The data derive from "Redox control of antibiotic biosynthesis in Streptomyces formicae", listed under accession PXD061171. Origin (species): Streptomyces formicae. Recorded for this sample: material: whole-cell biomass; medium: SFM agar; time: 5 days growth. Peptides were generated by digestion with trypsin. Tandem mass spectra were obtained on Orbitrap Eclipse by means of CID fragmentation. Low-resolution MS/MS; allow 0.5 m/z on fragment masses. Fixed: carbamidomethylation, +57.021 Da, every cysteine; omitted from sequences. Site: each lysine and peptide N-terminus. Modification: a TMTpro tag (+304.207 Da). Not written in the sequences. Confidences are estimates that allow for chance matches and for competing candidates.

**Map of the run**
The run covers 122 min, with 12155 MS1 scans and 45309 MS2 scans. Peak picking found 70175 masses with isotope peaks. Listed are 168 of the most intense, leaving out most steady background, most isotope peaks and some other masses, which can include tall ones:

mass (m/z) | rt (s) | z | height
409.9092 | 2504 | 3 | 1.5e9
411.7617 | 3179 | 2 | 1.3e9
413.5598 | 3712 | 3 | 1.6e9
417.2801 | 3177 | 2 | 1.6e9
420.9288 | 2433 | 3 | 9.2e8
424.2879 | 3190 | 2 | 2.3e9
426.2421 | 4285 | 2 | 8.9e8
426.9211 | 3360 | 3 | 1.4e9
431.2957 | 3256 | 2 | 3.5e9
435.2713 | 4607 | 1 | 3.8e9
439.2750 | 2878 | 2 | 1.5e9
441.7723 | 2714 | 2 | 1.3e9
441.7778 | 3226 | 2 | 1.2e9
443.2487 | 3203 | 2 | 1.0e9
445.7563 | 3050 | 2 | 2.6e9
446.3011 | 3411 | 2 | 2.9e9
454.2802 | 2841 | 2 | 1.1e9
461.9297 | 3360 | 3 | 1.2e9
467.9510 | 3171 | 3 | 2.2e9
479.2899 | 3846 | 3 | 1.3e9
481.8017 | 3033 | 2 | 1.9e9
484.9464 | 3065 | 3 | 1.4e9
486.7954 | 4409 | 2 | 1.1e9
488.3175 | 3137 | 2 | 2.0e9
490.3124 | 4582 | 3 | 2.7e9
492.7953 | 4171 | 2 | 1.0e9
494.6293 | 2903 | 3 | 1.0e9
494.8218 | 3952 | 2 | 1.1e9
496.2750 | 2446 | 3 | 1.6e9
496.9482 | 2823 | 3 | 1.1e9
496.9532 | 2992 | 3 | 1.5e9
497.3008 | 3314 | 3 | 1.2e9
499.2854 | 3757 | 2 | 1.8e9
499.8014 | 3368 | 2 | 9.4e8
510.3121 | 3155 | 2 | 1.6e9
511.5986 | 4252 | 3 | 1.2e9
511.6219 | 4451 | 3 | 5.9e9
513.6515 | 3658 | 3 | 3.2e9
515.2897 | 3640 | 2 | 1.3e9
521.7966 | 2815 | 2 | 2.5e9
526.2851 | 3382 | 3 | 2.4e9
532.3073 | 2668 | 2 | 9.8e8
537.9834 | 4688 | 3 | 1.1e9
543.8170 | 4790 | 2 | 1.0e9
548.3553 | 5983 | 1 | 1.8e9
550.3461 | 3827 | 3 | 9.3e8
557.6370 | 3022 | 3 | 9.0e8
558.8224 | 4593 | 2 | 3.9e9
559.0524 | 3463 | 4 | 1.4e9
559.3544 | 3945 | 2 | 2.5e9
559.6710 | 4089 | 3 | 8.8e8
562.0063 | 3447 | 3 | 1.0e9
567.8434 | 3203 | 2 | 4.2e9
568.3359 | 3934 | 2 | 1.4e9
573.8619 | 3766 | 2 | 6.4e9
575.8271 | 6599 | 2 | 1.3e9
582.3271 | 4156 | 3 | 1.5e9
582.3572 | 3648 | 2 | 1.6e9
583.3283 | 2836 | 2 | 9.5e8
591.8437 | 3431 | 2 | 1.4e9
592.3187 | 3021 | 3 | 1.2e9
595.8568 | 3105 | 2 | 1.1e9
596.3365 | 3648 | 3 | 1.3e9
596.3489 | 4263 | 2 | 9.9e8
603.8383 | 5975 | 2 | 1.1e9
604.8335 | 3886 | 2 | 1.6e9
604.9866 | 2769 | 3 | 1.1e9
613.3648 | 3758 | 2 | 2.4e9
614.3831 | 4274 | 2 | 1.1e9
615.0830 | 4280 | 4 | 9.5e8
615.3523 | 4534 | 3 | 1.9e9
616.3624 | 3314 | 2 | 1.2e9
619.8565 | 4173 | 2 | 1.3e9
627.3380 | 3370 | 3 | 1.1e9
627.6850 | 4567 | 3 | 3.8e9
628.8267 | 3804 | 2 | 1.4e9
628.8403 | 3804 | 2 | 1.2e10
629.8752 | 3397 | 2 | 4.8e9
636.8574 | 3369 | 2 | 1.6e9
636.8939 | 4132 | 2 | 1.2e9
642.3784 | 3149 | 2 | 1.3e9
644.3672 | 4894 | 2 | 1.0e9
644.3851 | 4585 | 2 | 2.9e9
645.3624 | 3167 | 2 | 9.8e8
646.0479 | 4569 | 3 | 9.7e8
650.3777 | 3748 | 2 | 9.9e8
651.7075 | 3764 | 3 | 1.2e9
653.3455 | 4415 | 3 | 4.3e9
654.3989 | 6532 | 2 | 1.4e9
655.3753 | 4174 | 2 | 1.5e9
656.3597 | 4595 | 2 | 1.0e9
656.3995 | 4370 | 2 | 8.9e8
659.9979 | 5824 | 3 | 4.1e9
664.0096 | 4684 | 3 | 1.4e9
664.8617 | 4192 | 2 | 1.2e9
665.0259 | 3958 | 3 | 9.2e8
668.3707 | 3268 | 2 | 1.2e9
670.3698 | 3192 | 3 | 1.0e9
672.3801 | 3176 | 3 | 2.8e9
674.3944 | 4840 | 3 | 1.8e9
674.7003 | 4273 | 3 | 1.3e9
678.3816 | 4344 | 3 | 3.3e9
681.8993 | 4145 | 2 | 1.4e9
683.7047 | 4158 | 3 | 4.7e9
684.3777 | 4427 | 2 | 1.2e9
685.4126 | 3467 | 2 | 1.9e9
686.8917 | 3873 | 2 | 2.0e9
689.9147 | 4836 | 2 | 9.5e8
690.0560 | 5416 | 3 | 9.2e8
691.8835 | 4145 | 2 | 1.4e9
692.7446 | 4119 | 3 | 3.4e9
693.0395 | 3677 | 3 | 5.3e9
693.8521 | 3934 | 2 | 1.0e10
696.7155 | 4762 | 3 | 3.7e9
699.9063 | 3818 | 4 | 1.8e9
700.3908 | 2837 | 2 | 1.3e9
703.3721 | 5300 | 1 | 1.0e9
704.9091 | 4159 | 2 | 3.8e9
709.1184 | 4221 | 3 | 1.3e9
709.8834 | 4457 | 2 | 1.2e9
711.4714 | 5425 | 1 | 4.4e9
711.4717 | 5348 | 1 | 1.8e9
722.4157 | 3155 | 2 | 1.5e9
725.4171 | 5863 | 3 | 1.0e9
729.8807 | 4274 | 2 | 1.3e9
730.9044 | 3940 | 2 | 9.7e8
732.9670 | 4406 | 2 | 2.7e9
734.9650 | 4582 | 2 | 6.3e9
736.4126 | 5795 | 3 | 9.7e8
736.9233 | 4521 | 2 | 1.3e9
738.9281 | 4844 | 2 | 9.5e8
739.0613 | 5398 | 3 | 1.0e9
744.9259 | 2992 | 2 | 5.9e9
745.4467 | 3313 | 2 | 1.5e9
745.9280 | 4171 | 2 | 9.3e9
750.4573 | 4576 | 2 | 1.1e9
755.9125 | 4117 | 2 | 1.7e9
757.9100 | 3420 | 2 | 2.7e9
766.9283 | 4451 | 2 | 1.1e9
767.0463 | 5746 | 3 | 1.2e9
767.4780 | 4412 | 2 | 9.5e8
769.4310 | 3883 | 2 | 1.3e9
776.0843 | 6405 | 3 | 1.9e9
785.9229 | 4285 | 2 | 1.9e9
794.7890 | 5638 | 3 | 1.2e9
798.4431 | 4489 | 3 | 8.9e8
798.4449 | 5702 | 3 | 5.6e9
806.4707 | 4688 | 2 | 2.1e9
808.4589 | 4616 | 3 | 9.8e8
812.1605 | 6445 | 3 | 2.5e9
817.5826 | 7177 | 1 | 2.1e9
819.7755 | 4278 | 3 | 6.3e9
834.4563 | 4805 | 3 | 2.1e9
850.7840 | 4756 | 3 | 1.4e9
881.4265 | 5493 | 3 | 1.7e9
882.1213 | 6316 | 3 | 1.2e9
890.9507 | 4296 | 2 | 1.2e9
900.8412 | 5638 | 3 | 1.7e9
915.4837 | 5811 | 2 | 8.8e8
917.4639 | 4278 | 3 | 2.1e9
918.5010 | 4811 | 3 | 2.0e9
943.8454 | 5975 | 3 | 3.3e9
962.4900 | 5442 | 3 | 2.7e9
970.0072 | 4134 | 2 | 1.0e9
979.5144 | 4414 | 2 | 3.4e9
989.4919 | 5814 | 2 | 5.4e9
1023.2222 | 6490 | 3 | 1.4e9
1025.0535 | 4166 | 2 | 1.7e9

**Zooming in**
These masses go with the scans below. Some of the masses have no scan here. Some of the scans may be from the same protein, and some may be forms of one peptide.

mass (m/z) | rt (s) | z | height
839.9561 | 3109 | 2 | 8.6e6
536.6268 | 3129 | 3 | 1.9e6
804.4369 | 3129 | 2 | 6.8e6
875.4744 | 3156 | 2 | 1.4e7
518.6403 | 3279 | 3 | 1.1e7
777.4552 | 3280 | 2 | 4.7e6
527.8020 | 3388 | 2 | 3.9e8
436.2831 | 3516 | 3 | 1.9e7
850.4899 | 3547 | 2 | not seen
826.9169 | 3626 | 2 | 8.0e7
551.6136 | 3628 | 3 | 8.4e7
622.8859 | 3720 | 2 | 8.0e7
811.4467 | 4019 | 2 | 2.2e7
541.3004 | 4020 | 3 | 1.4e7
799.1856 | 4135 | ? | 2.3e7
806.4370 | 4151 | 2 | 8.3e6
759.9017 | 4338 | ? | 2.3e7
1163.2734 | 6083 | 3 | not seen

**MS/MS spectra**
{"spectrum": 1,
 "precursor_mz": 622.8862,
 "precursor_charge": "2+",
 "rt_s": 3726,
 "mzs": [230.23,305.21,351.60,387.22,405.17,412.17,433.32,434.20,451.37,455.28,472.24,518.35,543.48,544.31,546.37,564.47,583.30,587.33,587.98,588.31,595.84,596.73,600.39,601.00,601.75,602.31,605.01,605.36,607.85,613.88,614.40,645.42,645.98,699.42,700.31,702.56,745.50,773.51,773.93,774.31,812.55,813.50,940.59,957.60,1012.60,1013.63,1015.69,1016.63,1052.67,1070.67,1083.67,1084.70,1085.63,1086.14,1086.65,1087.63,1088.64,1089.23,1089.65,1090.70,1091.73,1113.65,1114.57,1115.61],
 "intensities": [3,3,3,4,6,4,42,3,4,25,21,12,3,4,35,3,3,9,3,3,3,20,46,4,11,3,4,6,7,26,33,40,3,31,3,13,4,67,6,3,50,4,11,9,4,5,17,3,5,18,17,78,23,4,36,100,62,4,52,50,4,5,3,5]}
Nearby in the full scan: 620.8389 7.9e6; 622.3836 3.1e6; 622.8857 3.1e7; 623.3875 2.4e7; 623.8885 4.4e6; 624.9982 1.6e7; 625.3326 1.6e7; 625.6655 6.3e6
Peak identities:
* 773.51 = b(5)
* 812.55 = y(8)
* 600.39 = y(6)
* 433.32 = b(1)
* 645.42 = b(3)
* 546.37 = b(2)
* 699.42 = y(7)
* 613.88 = precursor-H2O^2
* 455.28 = y(4)-NH3
* 472.24 = y(4)
* 1070.67 = b(8)
* 702.56 = b(4)
* 518.35 = a(2)
* 940.59 = b(7)-NH3
* 957.60 = b(7)
* 1052.67 = b(8)-H2O
* 813.50 = y(8) M+1
* 745.50 = a(5)
* 434.20 = b(1) M+1
* 583.30 = y(6)-NH3
* 543.48 = y(5)
* 700.31 = y(7) M+1
Candidate sequences:
  QLVGAPSLR: 99%

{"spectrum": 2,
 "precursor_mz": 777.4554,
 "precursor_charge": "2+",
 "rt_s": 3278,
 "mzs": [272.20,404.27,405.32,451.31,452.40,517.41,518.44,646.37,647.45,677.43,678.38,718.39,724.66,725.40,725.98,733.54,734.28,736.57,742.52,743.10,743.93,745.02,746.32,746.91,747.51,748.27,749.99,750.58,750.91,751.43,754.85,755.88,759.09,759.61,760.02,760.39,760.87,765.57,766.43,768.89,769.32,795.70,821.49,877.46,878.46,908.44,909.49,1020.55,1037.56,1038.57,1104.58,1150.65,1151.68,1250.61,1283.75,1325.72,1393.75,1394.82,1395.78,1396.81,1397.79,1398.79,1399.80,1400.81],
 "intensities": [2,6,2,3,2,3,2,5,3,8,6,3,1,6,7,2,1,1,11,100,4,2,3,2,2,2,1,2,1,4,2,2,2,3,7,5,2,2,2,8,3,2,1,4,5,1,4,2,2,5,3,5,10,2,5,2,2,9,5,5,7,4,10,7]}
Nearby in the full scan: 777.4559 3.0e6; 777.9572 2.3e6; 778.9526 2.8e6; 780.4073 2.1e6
Peak identities:
* 677.43 = y(3)
* 404.27 = b(1)
* 646.37 = b(3)
* 1150.65 = y(8)
* 877.46 = b(6)
* 517.41 = b(2)
* 451.31 = y(1)
* 1037.56 = y(7)
* 733.54 = b(4)
* 405.32 = b(1) M+1
* 518.44 = b(2) M+1
Candidate sequences:
  VIESGSPEK: 90%

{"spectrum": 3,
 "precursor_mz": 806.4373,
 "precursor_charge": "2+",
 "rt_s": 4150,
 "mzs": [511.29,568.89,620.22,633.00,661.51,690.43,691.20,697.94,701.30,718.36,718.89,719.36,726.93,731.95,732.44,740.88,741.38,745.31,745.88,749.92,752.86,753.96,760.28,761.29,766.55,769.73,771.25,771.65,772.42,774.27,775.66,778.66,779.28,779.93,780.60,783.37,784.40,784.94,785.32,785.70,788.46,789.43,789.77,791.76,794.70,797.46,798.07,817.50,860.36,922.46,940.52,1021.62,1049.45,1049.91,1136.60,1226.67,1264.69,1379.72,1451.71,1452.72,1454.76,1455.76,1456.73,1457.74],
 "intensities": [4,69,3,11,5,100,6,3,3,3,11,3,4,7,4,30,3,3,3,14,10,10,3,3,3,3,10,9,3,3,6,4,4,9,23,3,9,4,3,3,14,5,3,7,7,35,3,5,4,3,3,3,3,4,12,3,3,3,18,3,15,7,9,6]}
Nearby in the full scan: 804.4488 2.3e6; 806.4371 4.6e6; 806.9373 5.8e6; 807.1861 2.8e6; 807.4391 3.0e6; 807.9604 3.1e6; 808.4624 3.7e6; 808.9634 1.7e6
Peak identities:
* 690.43 = b(10)^2 or a(4)
* 568.89 = b(8)^2
* 797.46 = precursor-H2O^2
* 740.88 = b(11)^2
* 1136.60 = b(8)
* 633.00 = b(9)^2
* 661.51 = b(3)
* 817.50 = b(5)
* 1264.69 = b(9)
* 718.36 = b(4)
* 701.30 = b(4)-NH3
* 1021.62 = b(7)
* 1379.72 = b(10)
Candidate sequences:
  RVTGVGFDQDTL: 99%

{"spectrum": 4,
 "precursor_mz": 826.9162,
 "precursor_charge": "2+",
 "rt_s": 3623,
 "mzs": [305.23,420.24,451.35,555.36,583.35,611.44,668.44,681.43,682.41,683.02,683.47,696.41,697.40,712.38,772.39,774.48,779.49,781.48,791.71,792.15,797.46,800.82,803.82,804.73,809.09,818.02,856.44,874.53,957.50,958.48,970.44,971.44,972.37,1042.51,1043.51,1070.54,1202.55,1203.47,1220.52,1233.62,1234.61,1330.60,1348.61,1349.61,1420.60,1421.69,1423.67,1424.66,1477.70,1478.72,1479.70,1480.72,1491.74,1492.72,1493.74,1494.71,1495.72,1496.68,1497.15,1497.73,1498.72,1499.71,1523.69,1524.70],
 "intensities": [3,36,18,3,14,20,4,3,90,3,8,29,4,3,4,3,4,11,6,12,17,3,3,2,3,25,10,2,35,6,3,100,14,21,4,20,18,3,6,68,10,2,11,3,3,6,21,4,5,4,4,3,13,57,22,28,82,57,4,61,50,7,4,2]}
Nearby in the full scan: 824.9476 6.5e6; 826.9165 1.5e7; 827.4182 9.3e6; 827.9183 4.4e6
Peak identities:
* 971.44 = b(5)
* 682.41 = y(3)
* 1233.62 = y(7)
* 420.24 = b(1)
* 957.50 = y(5)
* 696.41 = b(3)
* 818.02 = precursor-H2O^2
* 1042.51 = b(6)
* 1070.54 = y(6)
* 611.44 = y(2)
* 451.35 = y(1)
* 1202.55 = b(7)
* 797.46 = y(4)
* 583.35 = b(2)
* 972.37 = b(5) M+1
* 1234.61 = y(7) M+1
* 856.44 = b(4)
* 958.48 = y(5) M+1
* 668.44 = a(3)
* 697.40 = b(3) M+1
* 779.49 = y(4)-H2O
* 1043.51 = b(6) M+1
* 555.36 = a(2)
* 1203.47 = b(7) M+1
Candidate sequences:
  DYLCDACK: 99%

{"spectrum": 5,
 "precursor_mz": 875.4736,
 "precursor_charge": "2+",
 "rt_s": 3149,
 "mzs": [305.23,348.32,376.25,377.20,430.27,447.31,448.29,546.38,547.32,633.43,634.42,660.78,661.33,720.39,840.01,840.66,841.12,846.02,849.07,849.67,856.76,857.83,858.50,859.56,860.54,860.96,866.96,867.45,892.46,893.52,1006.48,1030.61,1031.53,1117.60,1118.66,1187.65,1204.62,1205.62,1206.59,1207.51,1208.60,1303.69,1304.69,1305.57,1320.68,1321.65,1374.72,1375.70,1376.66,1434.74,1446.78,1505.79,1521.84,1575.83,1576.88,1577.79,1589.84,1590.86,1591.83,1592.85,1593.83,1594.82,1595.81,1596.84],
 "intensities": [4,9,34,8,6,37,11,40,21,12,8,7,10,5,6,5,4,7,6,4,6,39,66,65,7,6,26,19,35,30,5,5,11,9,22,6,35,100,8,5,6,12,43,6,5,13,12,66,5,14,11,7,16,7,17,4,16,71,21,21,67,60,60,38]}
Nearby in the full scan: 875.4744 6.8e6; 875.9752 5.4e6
Peak identities:
* 858.50 = y(8)
* 546.38 = b(3)
* 447.31 = b(2)
* 1204.62 = y(12)
* 892.46 = b(7)
* 376.25 = b(1)
* 867.45 = precursor-NH3^2
* 1303.69 = y(13)
* 1374.72 = y(14)
* 633.43 = b(4)
* 448.29 = b(2) M+1
* 348.32 = a(1)
* 1117.60 = y(11)
* 377.20 = b(1) M+1
* 1575.83 = b(14)
* 430.27 = y(4)
* 1187.65 = y(12)-NH3
* 1030.61 = y(10)
* 1006.48 = b(8)
* 720.39 = b(5)
* 1320.68 = b(11)
Candidate sequences:
  AAVSSGDNSNIIAAR: 99%

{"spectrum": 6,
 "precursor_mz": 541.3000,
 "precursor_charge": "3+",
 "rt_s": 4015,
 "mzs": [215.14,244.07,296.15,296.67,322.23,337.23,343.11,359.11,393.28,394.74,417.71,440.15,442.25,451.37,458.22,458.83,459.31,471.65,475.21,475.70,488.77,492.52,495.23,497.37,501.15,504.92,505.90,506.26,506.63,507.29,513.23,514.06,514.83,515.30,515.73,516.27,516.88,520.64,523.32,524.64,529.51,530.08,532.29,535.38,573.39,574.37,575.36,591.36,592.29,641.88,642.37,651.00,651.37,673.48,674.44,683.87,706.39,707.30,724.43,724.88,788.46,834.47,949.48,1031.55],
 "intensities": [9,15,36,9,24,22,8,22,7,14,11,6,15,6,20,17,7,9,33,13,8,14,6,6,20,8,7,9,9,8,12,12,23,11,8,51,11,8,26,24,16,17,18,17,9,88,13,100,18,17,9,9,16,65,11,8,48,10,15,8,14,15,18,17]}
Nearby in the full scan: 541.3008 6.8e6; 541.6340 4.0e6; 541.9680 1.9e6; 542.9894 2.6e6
Peak identities:
* 591.36 = y(5)
* 574.37 = b(3) or y(10)^2
* 673.48 = b(4)
* 516.27 = b(7)^2
* 706.39 = y(6)
* 296.15 = y(5)^2
* 475.21 = y(8)^2
* 322.23 = y(2)
* 592.29 = y(5) M+1
* 949.48 = y(8)
* 1031.55 = b(7) or y(9)-NH3
* 535.38 = precursor-H2O^3
* 458.83 = b(6)^2
* 641.88 = b(10)-H2O^2
* 724.43 = b(11)^2
* 834.47 = y(7)
* 788.46 = b(5)
* 417.71 = y(7)^2
* 674.44 = b(4) M+1
* 707.30 = y(6) M+1
* 651.00 = b(10)^2
* 393.28 = y(3)
Candidate sequences:
  VAVVDQDPTAFR: 99%

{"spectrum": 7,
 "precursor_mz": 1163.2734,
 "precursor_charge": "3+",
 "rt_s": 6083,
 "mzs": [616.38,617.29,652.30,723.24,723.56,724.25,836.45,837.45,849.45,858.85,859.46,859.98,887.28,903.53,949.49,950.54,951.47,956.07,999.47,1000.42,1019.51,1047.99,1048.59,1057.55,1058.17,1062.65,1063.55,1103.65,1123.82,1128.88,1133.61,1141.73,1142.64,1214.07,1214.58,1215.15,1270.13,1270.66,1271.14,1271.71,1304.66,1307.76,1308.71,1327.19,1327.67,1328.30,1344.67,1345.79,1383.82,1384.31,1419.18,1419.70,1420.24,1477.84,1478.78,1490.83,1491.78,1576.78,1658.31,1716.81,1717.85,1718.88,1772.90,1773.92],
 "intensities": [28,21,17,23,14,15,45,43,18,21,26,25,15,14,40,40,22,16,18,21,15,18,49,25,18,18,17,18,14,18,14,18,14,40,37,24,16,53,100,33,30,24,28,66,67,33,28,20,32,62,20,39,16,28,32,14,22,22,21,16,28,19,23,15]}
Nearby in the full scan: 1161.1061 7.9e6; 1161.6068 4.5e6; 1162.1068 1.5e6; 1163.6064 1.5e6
Peak identities:
* 1327.67 = b(10)-NH3
* 1327.19 = b(23)^2
* 836.45 = y(7)
* 1214.07 = b(21)^2
* 949.49 = y(8)
* 1214.58 = b(9)-NH3
* 1304.66 = y(11)
* 1344.67 = b(10)
* 616.38 = b(9)^2
* 723.24 = y(6)
* 858.85 = b(14)^2
* 1345.79 = b(10) M+1
* 1419.18 = b(25)^2
* 1128.88 = y(21)^2
* 999.47 = b(17)^2 or y(18)-H2O^2
* 1062.65 = y(9)
* 1047.99 = b(18)-H2O^2
* 652.30 = y(5)
* 1716.81 = b(14)
* 1270.13 = b(22)^2
* 1490.83 = y(13)
* 903.53 = b(5)
Candidate sequences:
  HFSQVGAEAIGAEDPALDAELIILADQAYR: 90%

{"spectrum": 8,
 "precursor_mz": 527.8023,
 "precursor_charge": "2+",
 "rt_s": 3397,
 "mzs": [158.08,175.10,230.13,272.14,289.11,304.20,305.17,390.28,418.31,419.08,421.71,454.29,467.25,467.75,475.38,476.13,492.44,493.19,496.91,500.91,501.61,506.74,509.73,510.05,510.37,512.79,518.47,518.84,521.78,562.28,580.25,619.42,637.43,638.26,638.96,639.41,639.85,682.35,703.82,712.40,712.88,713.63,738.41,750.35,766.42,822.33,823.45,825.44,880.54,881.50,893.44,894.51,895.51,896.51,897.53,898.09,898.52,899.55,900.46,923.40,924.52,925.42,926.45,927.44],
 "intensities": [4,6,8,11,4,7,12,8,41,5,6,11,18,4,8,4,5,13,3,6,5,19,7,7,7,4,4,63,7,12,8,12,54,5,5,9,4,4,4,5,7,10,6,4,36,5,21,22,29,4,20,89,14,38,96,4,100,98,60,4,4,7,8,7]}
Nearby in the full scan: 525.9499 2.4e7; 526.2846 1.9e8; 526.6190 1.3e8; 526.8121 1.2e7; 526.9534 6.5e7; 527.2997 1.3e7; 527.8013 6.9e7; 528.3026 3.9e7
Peak identities:
* 518.84 = precursor-H2O^2
* 637.43 = y(7)
* 418.31 = b(1)
* 766.42 = b(5)
* 880.54 = b(7)
* 823.45 = b(6)
* 493.19 = y(5)
* 562.28 = b(3)
* 619.42 = b(4)
* 272.14 = y(3)-NH3
* 390.28 = a(1)
* 475.38 = b(2)
* 580.25 = y(6)
* 175.10 = y(1)
* 738.41 = a(5)
* 638.26 = y(7) M+1
* 158.08 = y(1)-NH3
* 881.50 = b(7) M+1
* 289.11 = y(3)
Candidate sequences:
  LGSGFGGR: 99%

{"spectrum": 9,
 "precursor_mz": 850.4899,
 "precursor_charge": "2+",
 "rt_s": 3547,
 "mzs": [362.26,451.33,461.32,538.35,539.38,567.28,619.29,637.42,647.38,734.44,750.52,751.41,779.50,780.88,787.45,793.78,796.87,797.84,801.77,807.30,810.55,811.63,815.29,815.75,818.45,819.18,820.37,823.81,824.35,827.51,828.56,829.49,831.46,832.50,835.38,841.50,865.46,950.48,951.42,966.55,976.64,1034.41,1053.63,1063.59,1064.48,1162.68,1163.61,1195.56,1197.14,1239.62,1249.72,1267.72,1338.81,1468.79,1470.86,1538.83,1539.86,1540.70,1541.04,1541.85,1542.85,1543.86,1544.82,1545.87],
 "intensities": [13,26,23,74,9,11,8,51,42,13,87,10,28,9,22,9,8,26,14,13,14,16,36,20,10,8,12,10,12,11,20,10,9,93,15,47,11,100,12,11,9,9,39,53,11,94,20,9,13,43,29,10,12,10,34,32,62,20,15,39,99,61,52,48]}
Peak identities:
* 950.48 = b(7)
* 1162.68 = b(9)
* 750.52 = y(4)
* 538.35 = y(2)
* 1063.59 = b(8)
* 637.42 = y(3)
* 841.50 = precursor-H2O^2
* 1239.62 = y(9)
* 647.38 = b(4)
* 1053.63 = y(7)
* 1249.72 = b(10)
* 451.33 = y(1)
* 461.32 = b(2)
* 1163.61 = b(9) M+1
* 835.38 = b(6)
* 362.26 = b(1)
* 734.44 = b(5)
* 951.42 = b(7) M+1
* 1338.81 = y(10)
* 1064.48 = b(8) M+1
* 966.55 = y(6)
* 865.46 = y(5)
* 751.41 = y(4) M+1
* 539.38 = y(2) M+1
Candidate sequences:
  GVGESTDIVSK: 99%

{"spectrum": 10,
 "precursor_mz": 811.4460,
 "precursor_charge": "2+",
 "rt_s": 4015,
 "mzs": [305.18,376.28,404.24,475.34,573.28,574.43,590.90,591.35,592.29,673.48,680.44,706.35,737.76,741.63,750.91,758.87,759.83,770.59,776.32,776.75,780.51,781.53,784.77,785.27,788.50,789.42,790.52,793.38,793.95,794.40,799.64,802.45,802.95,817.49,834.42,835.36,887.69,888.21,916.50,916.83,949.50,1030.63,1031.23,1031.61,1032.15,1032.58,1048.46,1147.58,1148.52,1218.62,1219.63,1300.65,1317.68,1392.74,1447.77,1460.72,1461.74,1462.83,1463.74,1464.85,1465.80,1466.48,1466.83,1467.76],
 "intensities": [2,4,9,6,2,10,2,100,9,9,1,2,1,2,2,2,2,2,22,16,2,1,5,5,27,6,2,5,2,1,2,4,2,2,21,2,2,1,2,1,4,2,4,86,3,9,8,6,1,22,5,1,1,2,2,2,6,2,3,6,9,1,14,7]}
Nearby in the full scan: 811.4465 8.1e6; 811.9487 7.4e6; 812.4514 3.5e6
Same neutral mass as scan 6, in a different charge state and at about the same time. The peaks in common include scan 6's b(4), b(5), y(5), y(7) and y(8).
Peak identities:
* 591.35 = y(5)
* 1031.61 = b(7)
* 788.50 = b(5)
* 1218.62 = y(11)
* 834.42 = y(7)
* 574.43 = b(3)
* 592.29 = y(5) M+1
* 404.24 = b(1)
* 673.48 = b(4)
* 1048.46 = y(9)
* 1147.58 = y(10)
* 475.34 = b(2)
* 789.42 = b(5) M+1
* 1219.63 = y(11) M+1
* 949.50 = y(8)
* 802.45 = precursor-H2O^2
* 573.28 = y(5)-H2O
* 916.50 = b(6)
* 305.18 = y(2)-NH3
* 1030.63 = y(9)-H2O
* 1447.77 = b(11)
* 835.36 = y(7) M+1
* 1148.52 = y(10) M+1
Candidate sequences:
  VAVVDQDPTAFR: 99%

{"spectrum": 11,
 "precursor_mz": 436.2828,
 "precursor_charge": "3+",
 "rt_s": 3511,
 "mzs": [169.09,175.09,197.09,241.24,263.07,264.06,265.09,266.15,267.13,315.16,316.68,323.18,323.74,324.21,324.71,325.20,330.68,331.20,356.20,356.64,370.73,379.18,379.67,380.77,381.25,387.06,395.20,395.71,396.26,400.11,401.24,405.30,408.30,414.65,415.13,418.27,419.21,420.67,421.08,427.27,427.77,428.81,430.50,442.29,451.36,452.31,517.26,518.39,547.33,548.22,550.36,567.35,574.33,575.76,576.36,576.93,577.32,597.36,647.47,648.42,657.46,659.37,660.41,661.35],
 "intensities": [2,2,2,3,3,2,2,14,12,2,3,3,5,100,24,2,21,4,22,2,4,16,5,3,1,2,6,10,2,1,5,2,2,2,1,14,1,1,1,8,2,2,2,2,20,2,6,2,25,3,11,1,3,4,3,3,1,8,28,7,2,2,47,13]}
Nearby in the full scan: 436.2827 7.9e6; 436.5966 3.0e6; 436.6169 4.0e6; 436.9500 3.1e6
Peak identities:
* 324.21 = y(3)^2
* 660.41 = b(4)
* 647.47 = y(3)
* 547.33 = b(3)
* 330.68 = b(4)^2
* 451.36 = y(1)
* 379.18 = b(5)^2
* 661.35 = b(4) M+1
* 550.36 = y(2)
* 648.42 = y(3) M+1
* 548.22 = b(3) M+1
* 452.31 = y(1) M+1
Candidate sequences:
  AGNLPVK: 90%

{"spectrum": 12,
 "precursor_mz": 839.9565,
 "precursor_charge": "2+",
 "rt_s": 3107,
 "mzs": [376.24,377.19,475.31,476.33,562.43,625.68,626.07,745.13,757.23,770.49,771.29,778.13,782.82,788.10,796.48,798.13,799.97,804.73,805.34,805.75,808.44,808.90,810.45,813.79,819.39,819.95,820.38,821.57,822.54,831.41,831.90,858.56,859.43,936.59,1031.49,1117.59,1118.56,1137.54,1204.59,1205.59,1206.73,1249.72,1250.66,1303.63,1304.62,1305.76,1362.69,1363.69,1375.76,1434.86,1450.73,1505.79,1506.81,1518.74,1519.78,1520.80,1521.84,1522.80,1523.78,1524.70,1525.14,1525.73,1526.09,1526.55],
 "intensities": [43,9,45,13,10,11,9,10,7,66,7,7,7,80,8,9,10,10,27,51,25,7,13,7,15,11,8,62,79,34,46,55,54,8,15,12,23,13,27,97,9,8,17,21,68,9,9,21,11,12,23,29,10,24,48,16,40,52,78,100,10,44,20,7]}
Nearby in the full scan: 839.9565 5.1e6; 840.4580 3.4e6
Compared with scan 5, this peptide measures about 71.03 Da lighter. Recurring here: scan 5's b(1), y(8), y(11), y(12) and y(13). Moved by the same mass: scan 5's b(3) to 475.31 (b(2) here), b(4) to 562.43 (b(3) here), b(7) to 821.57 (b(6) here), b(11) to 1249.72 (b(10) here).
Peak identities:
* 821.57 = b(6)
* 858.56 = y(8)
* 831.90 = precursor-NH3^2
* 475.31 = b(2)
* 376.24 = b(1)
* 831.41 = precursor-H2O^2
* 1204.59 = y(12)
* 1118.56 = b(9)-H2O
* 1303.63 = y(13)
* 476.33 = b(2) M+1
* 1117.59 = y(11)
* 562.43 = b(3)
* 377.19 = b(1) M+1
* 1362.69 = b(11)
* 1249.72 = b(10)
Candidate sequences:
  AVSSGDNSNIIAAR: 80%

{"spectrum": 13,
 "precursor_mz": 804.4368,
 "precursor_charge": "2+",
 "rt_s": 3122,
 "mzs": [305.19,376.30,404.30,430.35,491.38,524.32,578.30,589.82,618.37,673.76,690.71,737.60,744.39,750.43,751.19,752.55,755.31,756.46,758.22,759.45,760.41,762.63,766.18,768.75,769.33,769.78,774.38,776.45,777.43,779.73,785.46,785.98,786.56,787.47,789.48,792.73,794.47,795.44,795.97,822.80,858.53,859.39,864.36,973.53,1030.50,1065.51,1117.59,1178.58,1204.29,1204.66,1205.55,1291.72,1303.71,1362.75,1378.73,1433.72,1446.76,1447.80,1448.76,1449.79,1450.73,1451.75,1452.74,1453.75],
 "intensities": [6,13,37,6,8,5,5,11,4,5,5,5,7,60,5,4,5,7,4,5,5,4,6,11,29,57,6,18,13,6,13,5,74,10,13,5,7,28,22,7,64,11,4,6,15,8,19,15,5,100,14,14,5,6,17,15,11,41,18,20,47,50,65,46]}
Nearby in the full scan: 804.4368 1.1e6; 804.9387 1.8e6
Against scan 5, the neutral mass is about 142.07 Da lighter. The peaks in common include scan 5's y(4), y(8), y(10), y(11) and y(12). Moved by the same mass: that scan's b(3) to 404.30 (b(1) here), b(4) to 491.38 (b(2) here), b(5) to 578.30 (b(3) here), b(7) to 750.43 (b(5) here), b(8) to 864.36 (b(6) here).
Peak identities:
* 1204.66 = y(12)
* 858.53 = y(8)
* 750.43 = b(5)
* 404.30 = b(1)
* 795.44 = precursor-H2O^2
* 1117.59 = y(11)
* 1433.72 = b(12)
* 1178.58 = b(9)
* 1030.50 = y(10)
* 1205.55 = y(12) M+1
* 1291.72 = b(10)
* 376.30 = a(1)
* 859.39 = y(8) M+1
* 491.38 = b(2)
* 1065.51 = b(8)
* 744.39 = y(7)
* 430.35 = y(4)
* 1362.75 = b(11)
* 973.53 = y(9)
* 578.30 = b(3)
* 864.36 = b(6)
* 618.37 = b(4)-NH3
Candidate sequences:
  VSSGDNSNIIAAR: 99%

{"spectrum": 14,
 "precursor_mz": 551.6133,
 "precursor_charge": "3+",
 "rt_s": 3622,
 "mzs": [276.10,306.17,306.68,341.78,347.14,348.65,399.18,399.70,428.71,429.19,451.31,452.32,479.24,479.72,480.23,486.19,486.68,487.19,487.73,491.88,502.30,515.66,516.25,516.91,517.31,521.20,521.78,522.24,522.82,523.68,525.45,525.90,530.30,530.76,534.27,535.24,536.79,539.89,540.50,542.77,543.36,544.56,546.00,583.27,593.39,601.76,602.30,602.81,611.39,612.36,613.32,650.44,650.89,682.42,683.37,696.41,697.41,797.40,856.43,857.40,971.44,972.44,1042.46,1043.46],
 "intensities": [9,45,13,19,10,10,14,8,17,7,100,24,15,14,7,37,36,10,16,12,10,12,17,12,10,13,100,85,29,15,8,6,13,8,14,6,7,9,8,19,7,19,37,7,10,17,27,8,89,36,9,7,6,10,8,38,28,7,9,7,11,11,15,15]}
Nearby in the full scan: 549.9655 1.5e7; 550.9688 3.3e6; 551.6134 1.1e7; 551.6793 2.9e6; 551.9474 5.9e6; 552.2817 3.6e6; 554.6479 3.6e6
The same neutral mass as scan 4, at another charge and at about the same time. Recurring here: that scan's b(3), b(4), b(5), b(6), y(1), y(2), y(3) and y(4).
Peak identities:
* 451.31 = y(1)
* 521.78 = b(6)^2
* 611.39 = y(2)
* 306.17 = y(2)^2
* 696.41 = b(3)
* 546.00 = precursor-H2O^3
* 486.19 = b(5)^2
* 612.36 = y(2) M+1
* 452.32 = y(1) M+1
* 341.78 = y(3)^2
* 601.76 = b(7)^2
* 428.71 = b(4)^2
* 479.24 = y(5)^2
* 1042.46 = b(6)
* 399.18 = y(4)^2
* 971.44 = b(5)
* 682.42 = y(3)
* 856.43 = b(4)
* 797.40 = y(4)
* 583.27 = b(2)
Candidate sequences:
  DYLCDACK: 99%

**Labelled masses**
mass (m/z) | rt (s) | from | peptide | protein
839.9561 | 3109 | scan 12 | AVSSGDNSNIIAAR (uncertain) | Trk system potassium uptake protein TrkA (A0A291QHN4), if the peptide is right
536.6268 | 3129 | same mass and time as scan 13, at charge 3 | VSSGDNSNIIAAR | Trk system potassium uptake protein TrkA (A0A291QHN4)
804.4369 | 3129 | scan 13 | VSSGDNSNIIAAR | Trk system potassium uptake protein TrkA (A0A291QHN4)
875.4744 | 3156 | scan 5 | AAVSSGDNSNIIAAR | Trk system potassium uptake protein TrkA (A0A291QHN4)
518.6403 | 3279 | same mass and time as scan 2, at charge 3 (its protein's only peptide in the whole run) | VIESGSPEK | Putative AMINO-ACID ATP-BINDING ABC TRANSPORTER PROTEIN (A0A291Q941) (rests on one peptide)
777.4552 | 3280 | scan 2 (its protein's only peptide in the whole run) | VIESGSPEK | Putative AMINO-ACID ATP-BINDING ABC TRANSPORTER PROTEIN (A0A291Q941) (rests on one peptide)
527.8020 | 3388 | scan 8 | LGSGFGGR | Trk system potassium uptake protein TrkA (A0A291QHN4)
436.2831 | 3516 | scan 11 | AGNLPVK | hisS
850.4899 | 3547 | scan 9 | GVGESTDIVSK | hisS
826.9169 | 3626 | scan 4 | DYLCDACK | hisS
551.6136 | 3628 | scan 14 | DYLCDACK | hisS
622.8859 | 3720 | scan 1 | QLVGAPSLR | hisS
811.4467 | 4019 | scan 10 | VAVVDQDPTAFR | Trk system potassium uptake protein TrkA (A0A291QHN4)
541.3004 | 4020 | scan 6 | VAVVDQDPTAFR | Trk system potassium uptake protein TrkA (A0A291QHN4)
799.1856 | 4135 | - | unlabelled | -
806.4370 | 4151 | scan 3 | RVTGVGFDQDTL | Trk system potassium uptake protein TrkA (A0A291QHN4)
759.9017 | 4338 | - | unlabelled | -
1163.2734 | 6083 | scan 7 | HFSQVGAEAIGAEDPALDAELIILADQAYR | hisS

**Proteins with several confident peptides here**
- Scans 1, 4, 7, 9, 11 and 14: 5 peptides of Histidine--tRNA ligase (hisS, A0A291Q3K6). These scans cover residues 54-64, 99-105, 125-154 and 216-232 of its 421 residues.
- Scans 3, 5, 6, 8, 10 and 13: 5 peptides of Trk system potassium uptake protein TrkA (KY5_6008c, A0A291QHN4). These scans cover residues 32-43, 45-64 and 76-90 of its 228 residues. Scan 12 may belong here too.